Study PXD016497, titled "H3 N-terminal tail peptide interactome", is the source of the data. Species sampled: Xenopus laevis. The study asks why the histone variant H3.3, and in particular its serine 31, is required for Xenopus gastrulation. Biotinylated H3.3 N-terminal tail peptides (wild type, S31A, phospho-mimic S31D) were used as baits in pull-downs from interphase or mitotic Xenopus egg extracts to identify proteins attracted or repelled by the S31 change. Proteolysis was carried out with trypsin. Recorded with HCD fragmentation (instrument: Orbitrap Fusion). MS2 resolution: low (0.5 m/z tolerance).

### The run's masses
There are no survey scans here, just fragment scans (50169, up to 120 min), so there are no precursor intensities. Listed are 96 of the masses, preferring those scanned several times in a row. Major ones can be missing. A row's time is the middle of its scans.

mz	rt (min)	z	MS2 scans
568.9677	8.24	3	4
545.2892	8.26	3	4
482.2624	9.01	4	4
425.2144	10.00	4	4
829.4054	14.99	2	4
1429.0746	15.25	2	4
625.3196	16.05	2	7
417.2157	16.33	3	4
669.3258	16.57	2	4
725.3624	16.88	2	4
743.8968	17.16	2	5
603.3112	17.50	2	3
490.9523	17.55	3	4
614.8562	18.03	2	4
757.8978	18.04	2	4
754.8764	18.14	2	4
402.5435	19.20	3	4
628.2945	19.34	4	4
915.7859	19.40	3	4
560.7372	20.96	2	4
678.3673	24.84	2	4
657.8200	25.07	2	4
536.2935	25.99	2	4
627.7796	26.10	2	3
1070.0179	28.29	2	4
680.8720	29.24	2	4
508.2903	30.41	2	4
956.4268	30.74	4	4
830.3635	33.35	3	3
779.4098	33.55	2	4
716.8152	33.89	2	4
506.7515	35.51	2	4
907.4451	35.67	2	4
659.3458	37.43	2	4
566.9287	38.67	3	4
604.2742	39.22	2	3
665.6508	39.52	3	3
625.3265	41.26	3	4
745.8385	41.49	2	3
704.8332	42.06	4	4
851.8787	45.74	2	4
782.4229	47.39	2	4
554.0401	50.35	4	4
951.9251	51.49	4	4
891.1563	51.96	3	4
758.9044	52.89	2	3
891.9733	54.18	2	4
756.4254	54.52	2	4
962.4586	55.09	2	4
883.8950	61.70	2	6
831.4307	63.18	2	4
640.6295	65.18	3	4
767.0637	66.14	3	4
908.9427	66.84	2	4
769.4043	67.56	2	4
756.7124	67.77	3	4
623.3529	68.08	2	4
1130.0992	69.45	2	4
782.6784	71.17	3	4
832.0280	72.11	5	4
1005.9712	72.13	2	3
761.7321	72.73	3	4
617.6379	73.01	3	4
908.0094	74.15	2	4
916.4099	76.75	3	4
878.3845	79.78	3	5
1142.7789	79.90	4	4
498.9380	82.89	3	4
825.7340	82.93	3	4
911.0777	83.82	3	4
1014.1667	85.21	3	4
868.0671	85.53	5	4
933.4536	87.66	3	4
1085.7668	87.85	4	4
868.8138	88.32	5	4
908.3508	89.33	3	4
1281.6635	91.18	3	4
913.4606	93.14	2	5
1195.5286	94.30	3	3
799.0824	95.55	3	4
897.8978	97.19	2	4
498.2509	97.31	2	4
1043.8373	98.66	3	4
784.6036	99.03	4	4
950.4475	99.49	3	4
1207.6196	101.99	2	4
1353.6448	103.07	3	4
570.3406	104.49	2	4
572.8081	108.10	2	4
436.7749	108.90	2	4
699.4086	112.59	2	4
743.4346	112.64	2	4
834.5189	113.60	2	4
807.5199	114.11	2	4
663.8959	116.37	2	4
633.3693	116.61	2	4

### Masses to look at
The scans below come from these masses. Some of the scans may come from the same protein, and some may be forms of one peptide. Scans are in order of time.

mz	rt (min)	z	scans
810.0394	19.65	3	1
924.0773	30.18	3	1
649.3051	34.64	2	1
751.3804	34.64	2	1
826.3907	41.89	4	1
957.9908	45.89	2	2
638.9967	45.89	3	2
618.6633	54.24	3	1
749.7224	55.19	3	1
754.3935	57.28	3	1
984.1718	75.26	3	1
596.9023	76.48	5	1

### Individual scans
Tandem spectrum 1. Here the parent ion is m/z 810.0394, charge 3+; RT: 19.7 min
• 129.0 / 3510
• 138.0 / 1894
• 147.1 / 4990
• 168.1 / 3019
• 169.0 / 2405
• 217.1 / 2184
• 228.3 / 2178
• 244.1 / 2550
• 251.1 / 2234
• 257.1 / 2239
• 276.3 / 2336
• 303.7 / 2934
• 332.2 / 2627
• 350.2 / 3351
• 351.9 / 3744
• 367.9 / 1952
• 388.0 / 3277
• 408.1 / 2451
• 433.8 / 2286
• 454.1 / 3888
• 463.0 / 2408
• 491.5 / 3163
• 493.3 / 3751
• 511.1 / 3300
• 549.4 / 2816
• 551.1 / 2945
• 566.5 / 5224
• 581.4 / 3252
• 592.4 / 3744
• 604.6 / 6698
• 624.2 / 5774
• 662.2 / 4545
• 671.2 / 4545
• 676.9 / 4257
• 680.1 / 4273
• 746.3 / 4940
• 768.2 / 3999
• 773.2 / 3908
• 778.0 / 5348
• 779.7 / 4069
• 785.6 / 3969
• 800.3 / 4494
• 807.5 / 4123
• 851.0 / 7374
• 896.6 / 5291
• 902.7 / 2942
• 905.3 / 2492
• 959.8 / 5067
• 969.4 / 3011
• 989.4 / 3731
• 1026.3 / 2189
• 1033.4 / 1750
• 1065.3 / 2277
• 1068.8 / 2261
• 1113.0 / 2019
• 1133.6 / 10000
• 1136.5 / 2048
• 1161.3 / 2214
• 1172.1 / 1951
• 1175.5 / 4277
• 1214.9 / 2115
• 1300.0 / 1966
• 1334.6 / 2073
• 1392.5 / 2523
Candidate: unassigned

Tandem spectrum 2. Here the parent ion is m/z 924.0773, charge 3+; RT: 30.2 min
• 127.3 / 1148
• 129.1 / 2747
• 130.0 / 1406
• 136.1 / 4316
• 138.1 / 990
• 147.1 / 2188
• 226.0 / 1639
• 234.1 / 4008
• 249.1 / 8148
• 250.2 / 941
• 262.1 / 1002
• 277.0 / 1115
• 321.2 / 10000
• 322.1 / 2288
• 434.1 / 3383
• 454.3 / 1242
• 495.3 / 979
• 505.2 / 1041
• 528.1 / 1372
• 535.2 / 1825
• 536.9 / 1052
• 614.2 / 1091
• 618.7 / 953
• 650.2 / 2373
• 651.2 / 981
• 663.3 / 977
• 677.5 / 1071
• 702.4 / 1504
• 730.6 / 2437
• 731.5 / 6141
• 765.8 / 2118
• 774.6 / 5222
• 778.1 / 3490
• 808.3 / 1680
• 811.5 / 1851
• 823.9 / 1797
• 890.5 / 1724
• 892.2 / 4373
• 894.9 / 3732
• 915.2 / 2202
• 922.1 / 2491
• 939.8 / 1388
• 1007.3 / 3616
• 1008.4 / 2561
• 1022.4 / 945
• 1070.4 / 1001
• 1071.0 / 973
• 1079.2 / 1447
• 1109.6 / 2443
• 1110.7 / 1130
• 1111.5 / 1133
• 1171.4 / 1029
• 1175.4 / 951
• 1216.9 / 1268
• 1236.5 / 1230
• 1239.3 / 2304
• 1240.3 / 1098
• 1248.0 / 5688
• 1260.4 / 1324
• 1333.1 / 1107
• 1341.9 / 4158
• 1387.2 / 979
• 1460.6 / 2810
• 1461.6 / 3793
Candidate: not identified

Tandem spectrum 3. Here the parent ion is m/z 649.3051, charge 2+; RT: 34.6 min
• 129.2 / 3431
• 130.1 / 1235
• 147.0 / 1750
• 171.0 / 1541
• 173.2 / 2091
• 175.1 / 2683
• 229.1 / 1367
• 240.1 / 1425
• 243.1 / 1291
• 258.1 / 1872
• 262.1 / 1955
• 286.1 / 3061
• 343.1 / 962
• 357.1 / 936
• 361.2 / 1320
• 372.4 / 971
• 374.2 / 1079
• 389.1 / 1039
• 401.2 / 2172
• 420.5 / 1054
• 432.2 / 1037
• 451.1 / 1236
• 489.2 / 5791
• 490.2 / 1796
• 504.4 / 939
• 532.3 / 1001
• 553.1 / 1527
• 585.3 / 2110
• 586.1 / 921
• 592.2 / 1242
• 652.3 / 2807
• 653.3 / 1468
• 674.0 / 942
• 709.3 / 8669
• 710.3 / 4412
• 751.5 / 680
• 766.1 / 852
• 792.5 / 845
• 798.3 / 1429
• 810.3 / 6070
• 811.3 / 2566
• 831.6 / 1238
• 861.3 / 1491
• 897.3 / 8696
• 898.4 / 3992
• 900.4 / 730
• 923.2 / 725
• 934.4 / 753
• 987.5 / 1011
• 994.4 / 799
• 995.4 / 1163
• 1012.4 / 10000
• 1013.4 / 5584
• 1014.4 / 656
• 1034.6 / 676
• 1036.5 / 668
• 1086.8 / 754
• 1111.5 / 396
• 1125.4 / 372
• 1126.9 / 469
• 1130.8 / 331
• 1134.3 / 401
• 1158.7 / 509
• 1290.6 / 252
Candidate: DGLDSTGYGAVSR [very high, 99%]
From: Heterogeneous nuclear ribonucleoprotein H3 isoform X1 (hnrnph3.S, A0A1L8FER8)
Peak annotations: 175.1 y1, 258.1 a3, 262.1 y2, 286.1 b3, 343.1 y3-H2O, 361.2 y3, 401.2 b4, 432.2 y4, 489.2 y5, 490.2 y5 13C, 592.2 y12²⁺, 652.3 y6, 653.3 y6 13C, 709.3 y7, 710.3 y7 13C, 810.3 y8, 811.3 y8 13C, 897.3 y9, 898.4 y9 13C, 994.4 y10-H2O, 995.4 y10-NH3, 1012.4 y10, 1013.4 y10 13C, 1036.5 b11, 1125.4 y11

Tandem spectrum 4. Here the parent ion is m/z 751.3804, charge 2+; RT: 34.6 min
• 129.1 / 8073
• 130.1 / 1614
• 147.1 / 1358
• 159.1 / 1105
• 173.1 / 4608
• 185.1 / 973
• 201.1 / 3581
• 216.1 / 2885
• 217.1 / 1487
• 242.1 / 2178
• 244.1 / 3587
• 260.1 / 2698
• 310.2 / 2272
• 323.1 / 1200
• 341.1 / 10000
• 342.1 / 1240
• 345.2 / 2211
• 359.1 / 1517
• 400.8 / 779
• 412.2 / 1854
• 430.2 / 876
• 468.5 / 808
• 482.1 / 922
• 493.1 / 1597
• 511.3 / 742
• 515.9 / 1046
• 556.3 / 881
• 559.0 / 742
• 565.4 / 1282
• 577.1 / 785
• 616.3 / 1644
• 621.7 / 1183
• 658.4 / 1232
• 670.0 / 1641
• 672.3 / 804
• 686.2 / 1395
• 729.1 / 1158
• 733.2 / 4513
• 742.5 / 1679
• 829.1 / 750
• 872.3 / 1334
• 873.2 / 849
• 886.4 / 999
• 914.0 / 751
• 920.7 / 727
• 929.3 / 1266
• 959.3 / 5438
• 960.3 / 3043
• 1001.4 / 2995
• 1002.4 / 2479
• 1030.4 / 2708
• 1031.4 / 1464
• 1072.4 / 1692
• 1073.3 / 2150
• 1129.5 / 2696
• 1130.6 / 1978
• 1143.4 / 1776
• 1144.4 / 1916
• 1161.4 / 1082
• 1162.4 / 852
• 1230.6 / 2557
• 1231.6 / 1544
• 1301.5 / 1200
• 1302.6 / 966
Candidate: GSDIKDITVCEPPK [moderate, 65%]; or GSDIKDLTVCEPPK [very low, 30%]
Leucine and isoleucine cannot be told apart here.
From: Protein LSM14 homolog B-B (lsm14b-b, Q498K9) (or a close relative)
Peak annotations (top candidate): 129.1 y1-H2O, 147.1 y1, 242.1 b3-H2O, 244.1 y2, 260.1 b3, 323.1 y3-H2O, 341.1 y3, 345.2 a4, 565.4 y10²⁺, 616.3 b6, 672.3 y6, 742.5 prec-H2O²⁺, 886.4 y8, 929.3 b9, 1001.4 y9, 1129.5 y10, 1130.6 y10 13C, 1143.4 b11-H2O, 1144.4 b11-NH3, 1161.4 b11, 1162.4 b11 13C, 1230.6 a12

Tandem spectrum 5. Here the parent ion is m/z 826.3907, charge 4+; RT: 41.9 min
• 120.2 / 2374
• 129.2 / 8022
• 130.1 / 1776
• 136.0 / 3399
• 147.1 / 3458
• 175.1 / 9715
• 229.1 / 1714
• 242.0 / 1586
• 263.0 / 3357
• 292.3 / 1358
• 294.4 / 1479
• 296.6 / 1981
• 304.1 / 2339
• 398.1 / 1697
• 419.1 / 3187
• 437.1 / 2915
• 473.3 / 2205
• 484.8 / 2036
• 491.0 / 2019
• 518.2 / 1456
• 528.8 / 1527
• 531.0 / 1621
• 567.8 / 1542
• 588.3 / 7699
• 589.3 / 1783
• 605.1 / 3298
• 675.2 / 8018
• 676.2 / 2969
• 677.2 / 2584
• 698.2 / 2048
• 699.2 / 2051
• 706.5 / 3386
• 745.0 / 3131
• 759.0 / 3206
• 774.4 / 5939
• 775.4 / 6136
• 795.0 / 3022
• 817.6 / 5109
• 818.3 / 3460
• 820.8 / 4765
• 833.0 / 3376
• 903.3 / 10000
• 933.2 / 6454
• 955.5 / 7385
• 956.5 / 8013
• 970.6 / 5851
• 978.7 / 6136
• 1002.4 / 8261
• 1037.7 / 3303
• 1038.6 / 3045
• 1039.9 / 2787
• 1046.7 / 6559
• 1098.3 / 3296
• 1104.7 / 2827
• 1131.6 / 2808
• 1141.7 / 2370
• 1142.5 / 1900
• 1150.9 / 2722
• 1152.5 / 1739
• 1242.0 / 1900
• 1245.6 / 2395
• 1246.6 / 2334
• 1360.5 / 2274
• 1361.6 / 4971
Candidate: SSFDPGQDTYQHPPKDGNSLQVEVSPTSQR as its M+1 isotope [high, 85%]
From: Aconitate hydratase, mitochondrial (aco2.L, Q9PUG0)
Peak annotations: 120.2 immonium F, 136.0 immonium Y, 147.1 a2, 175.1 y1 or b2, 304.1 b3-H2O, 419.1 b4-H2O, 437.1 b4, 588.3 y5, 589.3 y5 13C, 675.2 y6, 676.2 y6 13C, 774.4 y7, 903.3 y8, 1002.4 y9, 1150.9 b21²⁺

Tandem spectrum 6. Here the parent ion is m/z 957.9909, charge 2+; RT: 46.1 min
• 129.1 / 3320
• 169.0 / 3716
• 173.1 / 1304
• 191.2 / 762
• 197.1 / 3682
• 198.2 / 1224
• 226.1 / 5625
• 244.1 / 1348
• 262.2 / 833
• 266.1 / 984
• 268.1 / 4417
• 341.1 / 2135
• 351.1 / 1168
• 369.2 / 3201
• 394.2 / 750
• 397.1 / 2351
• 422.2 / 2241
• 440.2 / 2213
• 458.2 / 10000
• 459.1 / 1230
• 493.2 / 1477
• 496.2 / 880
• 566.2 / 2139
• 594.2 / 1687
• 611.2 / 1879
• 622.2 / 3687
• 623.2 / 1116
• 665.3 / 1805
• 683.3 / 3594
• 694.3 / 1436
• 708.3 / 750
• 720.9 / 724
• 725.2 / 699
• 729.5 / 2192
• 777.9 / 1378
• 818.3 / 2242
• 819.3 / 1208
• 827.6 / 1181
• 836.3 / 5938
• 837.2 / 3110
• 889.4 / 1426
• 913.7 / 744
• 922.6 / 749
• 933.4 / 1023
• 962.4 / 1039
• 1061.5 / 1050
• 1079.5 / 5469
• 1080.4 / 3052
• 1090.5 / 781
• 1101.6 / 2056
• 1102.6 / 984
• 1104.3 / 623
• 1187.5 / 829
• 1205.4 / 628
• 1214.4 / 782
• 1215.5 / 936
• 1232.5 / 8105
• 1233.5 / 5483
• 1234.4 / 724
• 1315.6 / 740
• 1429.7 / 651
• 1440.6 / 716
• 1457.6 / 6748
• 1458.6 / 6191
Candidate: AAKPDQPQPPAMPQPVATA [very high, 99%]
From: Small ribosomal subunit protein uS3A (rps3-a, P02350)
Peak annotations: 173.1 y2-H2O, 191.2 y2, 244.1 y3-H2O, 262.2 y3, 351.1 b4-NH3, 440.2 y5-H2O, 458.2 y5, 459.1 y5 13C, 594.2 b6-NH3, 611.2 b6, 665.3 y7-H2O or b13²⁺, 683.3 y7, 708.3 b7, 729.5 b14²⁺, 777.9 b15²⁺, 818.3 b8-H2O, 827.6 b16²⁺, 836.3 b8, 837.2 b8 13C, 922.6 y18²⁺, 933.4 b9, 1061.5 y11-H2O, 1079.5 y11, 1080.4 y11 13C, 1101.6 b11, 1102.6 b11 13C, 1214.4 b12-H2O, 1215.5 b12-NH3, 1232.5 b12, 1233.5 b12 13C, 1429.7 a14, 1440.6 b14-NH3, 1457.6 b14, 1458.6 b14 13C

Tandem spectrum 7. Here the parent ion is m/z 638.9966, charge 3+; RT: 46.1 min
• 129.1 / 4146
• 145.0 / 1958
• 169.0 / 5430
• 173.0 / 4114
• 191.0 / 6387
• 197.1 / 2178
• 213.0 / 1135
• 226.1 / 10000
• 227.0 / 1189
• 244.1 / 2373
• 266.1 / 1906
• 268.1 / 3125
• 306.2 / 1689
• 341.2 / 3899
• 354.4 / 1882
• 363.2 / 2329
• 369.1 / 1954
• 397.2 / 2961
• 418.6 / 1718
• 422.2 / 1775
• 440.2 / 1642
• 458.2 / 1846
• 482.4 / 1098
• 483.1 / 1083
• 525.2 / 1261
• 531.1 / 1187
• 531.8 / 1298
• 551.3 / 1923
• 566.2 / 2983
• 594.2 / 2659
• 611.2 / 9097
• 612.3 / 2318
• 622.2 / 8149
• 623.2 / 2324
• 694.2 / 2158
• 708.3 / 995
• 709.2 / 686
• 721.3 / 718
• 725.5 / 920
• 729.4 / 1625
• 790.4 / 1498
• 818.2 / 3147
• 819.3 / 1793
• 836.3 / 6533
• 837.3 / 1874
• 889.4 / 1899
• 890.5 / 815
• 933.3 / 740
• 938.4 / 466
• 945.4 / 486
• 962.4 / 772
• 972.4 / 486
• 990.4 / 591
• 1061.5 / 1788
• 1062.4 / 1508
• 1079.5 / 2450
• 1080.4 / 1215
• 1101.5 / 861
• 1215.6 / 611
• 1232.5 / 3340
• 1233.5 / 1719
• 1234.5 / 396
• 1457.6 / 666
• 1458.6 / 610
The same neutral mass as scan 6, in a different charge state and at about the same time. Recurring here: that scan's b9, b11, b12, b14, b14²⁺, y2, y5 and y11.
Candidate: AAKPDQPQPPAMPQPVATA [very high, 99%]
From: Small ribosomal subunit protein uS3A (rps3-a, P02350)
Peak annotations: 173.0 y2-H2O, 191.0 y2, 244.1 y3-H2O, 306.2 b6²⁺, 418.6 b8²⁺, 440.2 y5-H2O, 458.2 y5, 551.3 b11²⁺, 594.2 b6-NH3, 611.2 b6, 612.3 b6 13C, 708.3 b7, 729.4 b14²⁺, 818.2 b8-H2O or b16-H2O²⁺, 836.3 b8, 837.3 b8 13C, 933.3 b9, 1061.5 y11-H2O, 1062.4 y11-H2O 13C, 1079.5 y11, 1080.4 y11 13C, 1101.5 b11, 1215.6 b12-NH3, 1232.5 b12, 1233.5 b12 13C, 1457.6 b14, 1458.6 b14 13C

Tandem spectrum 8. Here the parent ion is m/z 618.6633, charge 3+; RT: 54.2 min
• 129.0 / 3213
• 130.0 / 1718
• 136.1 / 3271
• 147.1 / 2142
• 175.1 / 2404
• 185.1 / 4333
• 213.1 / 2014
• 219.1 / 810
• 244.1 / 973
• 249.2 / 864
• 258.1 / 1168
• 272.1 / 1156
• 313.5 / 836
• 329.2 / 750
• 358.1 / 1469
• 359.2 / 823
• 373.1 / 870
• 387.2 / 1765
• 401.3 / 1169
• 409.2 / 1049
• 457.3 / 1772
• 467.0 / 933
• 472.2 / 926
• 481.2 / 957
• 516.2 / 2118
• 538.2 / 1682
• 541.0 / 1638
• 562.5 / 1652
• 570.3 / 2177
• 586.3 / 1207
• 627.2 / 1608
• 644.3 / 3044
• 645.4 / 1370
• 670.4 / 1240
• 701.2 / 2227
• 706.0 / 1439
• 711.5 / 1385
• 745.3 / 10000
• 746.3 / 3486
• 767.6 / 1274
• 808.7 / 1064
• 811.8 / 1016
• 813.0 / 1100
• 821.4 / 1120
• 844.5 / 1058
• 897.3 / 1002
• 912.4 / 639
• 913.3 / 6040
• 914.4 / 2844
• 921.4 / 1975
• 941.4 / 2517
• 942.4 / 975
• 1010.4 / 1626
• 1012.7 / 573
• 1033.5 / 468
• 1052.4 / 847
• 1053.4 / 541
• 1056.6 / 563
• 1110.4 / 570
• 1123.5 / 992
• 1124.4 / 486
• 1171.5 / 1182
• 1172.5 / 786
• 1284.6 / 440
Candidate: IVYGHIDDPVTQEIVR [very high, 99%]
From: a variant or close relative of Aconitate hydratase, mitochondrial (aco2.L, Q9PUG0)
Peak annotations: 136.1 immonium Y, 175.1 y1, 185.1 a2, 213.1 b2, 358.1 b3-H2O, 373.1 y6²⁺, 387.2 y3, 457.3 b8²⁺, 516.2 y4, 570.3 b5, 586.3 y10²⁺, 627.2 y5-NH3, 644.3 y5, 645.4 y5 13C, 711.5 y12²⁺, 745.3 y6, 746.3 y6 13C, 821.4 y14²⁺, 844.5 y7, 913.3 b8, 914.4 b8 13C, 941.4 y8, 942.4 y8 13C, 1010.4 b9, 1056.6 y9, 1171.5 y10, 1172.5 y10 13C, 1284.6 y11

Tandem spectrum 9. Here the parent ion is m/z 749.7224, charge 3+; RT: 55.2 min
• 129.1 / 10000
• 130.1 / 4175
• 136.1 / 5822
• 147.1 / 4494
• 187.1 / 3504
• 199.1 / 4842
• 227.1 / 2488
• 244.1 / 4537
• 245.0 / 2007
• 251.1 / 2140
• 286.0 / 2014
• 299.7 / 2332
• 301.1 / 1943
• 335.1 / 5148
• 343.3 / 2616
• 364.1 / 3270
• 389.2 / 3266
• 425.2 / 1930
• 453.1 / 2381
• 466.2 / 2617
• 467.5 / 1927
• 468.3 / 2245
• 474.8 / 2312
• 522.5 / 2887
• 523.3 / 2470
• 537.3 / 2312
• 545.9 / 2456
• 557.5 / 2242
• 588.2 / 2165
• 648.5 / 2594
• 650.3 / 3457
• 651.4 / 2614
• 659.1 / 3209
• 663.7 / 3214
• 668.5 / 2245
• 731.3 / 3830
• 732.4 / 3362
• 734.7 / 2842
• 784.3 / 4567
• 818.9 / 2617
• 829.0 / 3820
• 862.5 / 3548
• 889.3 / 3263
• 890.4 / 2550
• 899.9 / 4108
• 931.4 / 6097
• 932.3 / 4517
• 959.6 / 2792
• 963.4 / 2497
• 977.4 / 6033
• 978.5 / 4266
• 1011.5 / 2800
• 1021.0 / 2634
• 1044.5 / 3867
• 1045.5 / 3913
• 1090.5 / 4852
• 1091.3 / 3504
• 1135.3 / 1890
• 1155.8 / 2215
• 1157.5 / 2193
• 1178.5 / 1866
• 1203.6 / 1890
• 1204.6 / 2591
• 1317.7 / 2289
Candidate: EGRPSGEAFIILDTEEDLKK [high, 90%]
From: a variant or close relative of Heterogeneous nuclear ribonucleoprotein H3 isoform X1 (hnrnph3.S, A0A1L8FER8)
Peak annotations: 129.1 y1-H2O, 147.1 y1, 187.1 b2, 343.3 b3, 466.2 b9²⁺, 545.9 y9²⁺, 659.1 y11²⁺, 784.3 b8, 862.5 y7, 931.4 b9, 932.3 b9 13C, 977.4 y8, 978.5 y8 13C, 1044.5 b10, 1090.5 y9, 1091.3 y9 13C, 1157.5 b11, 1203.6 y10

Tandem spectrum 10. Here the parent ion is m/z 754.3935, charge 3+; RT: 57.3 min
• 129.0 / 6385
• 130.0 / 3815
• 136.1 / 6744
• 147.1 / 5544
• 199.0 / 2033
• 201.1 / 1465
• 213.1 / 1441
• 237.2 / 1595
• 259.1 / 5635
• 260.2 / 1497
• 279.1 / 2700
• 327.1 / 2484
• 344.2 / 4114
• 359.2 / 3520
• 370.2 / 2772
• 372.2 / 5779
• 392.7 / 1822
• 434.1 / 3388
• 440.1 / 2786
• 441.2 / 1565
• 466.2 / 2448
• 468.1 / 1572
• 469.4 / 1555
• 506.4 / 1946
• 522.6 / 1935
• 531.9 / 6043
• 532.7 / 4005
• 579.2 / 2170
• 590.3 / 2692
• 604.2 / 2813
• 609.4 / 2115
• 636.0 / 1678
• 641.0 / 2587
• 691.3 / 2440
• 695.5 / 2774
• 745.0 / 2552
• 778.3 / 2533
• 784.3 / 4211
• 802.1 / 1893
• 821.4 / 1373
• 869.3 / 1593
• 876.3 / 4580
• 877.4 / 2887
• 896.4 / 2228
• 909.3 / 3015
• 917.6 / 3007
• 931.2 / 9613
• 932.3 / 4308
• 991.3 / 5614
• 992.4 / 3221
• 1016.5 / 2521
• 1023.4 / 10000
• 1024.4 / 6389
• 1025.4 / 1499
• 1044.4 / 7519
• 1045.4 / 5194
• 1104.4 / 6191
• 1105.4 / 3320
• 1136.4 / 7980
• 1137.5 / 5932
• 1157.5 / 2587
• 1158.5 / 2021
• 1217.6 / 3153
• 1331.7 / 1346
Candidate: EGRPSGEAFIILDTEEELKK [high, 90%]
From: Heterogeneous nuclear ribonucleoprotein H3 isoform X1 (hnrnph3.S, A0A1L8FER8)
Peak annotations: 129.0 y1-H2O, 147.1 y1, 259.1 y4²⁺, 370.2 y3-H2O, 392.7 b8²⁺, 440.1 b4, 466.2 b9²⁺, 522.6 b10²⁺, 579.2 b11²⁺ or y15³⁺, 609.4 y10²⁺, 636.0 b12²⁺, 784.3 b8, 876.3 y7, 877.4 y7 13C, 931.2 b9, 932.3 b9 13C, 991.3 y8, 992.4 y8 13C, 1044.4 b10, 1045.4 b10 13C, 1104.4 y9, 1105.4 y9 13C, 1157.5 b11, 1158.5 b11 13C, 1217.6 y10

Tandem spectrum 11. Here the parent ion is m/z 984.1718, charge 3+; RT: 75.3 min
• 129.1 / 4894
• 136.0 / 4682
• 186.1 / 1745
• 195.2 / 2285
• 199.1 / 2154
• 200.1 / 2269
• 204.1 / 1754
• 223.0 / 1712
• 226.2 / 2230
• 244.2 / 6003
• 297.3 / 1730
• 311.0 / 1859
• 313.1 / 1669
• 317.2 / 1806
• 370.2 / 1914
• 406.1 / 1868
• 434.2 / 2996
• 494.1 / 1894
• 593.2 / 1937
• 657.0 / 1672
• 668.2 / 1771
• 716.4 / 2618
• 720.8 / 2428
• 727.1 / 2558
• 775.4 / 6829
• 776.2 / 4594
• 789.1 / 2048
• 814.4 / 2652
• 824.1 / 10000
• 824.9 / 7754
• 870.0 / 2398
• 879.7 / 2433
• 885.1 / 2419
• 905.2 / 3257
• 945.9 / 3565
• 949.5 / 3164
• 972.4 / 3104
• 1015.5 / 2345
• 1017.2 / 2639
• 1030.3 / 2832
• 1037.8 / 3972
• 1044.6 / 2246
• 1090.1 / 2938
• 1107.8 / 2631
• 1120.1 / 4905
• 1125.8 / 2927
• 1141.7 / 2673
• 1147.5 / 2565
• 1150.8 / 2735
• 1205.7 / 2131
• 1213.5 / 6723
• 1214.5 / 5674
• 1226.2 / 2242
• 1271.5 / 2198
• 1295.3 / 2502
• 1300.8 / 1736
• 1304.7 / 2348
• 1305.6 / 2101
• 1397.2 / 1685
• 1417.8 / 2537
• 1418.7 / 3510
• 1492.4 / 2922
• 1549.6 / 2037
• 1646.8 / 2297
Candidate: QSGPQSQPAPLNVPPPAAPVLGTVNDENR [low, 55%]
From: Protein LSM14 homolog B-B (lsm14b-b, Q498K9), if the peptide is right
Peak annotations: 199.1 b2-NH3, 370.2 b4, 727.1 y14²⁺, 775.4 y15²⁺, 824.1 y16²⁺, 1205.7 b12, 1213.5 y11, 1214.5 y11 13C, 1304.7 b13, 1305.6 b13 13C, 1549.6 y15, 1646.8 y16

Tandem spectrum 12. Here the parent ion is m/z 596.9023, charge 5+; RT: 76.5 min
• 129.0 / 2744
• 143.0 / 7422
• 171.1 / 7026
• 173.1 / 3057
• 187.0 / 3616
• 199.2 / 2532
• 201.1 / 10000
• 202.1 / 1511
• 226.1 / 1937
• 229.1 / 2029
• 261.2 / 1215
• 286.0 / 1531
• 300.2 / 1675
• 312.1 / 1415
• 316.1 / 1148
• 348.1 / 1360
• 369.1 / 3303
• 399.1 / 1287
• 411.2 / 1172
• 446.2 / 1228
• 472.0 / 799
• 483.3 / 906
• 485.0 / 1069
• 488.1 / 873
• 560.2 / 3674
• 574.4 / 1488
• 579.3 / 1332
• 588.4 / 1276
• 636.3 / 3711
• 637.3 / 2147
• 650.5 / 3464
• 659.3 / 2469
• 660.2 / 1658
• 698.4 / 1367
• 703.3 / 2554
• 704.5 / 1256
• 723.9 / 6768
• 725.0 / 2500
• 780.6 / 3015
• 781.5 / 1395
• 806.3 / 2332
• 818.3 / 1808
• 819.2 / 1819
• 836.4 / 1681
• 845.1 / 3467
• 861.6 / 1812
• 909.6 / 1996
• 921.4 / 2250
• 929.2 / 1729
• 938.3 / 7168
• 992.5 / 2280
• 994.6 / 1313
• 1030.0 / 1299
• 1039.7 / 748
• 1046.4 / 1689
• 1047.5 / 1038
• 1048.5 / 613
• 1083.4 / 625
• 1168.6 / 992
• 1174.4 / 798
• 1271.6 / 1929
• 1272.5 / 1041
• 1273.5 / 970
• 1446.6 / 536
Candidate: GLDIENVQHVINYDVPKEVDEYVHR [very high, 99%]
From: Probable ATP-dependent RNA helicase DDX4 (ddx4, Q91372)
Peak annotations: 143.0 a2, 171.1 b2, 286.0 b3, 312.1 y2, 399.1 b4, 411.2 y3, 574.4 y4, 636.3 y10²⁺, 659.3 y16³⁺, 703.3 y5, 780.6 y19³⁺, 806.3 b14²⁺, 818.3 y6, 861.6 y21³⁺, 938.3 y15²⁺, 1046.4 y8, 1047.5 y8 13C, 1174.4 y9, 1271.6 y10, 1272.5 y10 13C

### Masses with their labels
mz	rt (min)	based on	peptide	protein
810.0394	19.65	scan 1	unassigned	-
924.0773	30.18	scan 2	unassigned	-
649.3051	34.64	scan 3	DGLDSTGYGAVSR	hnrnph3.S
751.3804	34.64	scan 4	GSDIKDITVCEPPK (I or L uncertain)	lsm14b-b (or a close relative)
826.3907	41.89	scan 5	SSFDPGQDTYQHPPKDGNSLQVEVSPTSQR as its M+1 isotope	aco2.L
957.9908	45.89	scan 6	AAKPDQPQPPAMPQPVATA	rps3-a
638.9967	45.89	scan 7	AAKPDQPQPPAMPQPVATA	rps3-a
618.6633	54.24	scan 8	IVYGHIDDPVTQEIVR	a variant or close relative of aco2.L
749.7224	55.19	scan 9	EGRPSGEAFIILDTEEDLKK	a variant or close relative of hnrnph3.S
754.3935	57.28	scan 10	EGRPSGEAFIILDTEEELKK	hnrnph3.S
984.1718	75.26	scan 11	QSGPQSQPAPLNVPPPAAPVLGTVNDENR (uncertain)	lsm14b-b, if the peptide is right
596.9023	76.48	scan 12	GLDIENVQHVINYDVPKEVDEYVHR	ddx4

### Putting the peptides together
- Scans 3, 9 and 10: 3 peptides of Heterogeneous nuclear ribonucleoprotein H3 isoform X1 (hnrnph3.S, A0A1L8FER8) or of its close relatives.
- Scans 5 and 8: 2 peptides of Aconitate hydratase, mitochondrial (aco2.L, Q9PUG0) or of its close relatives.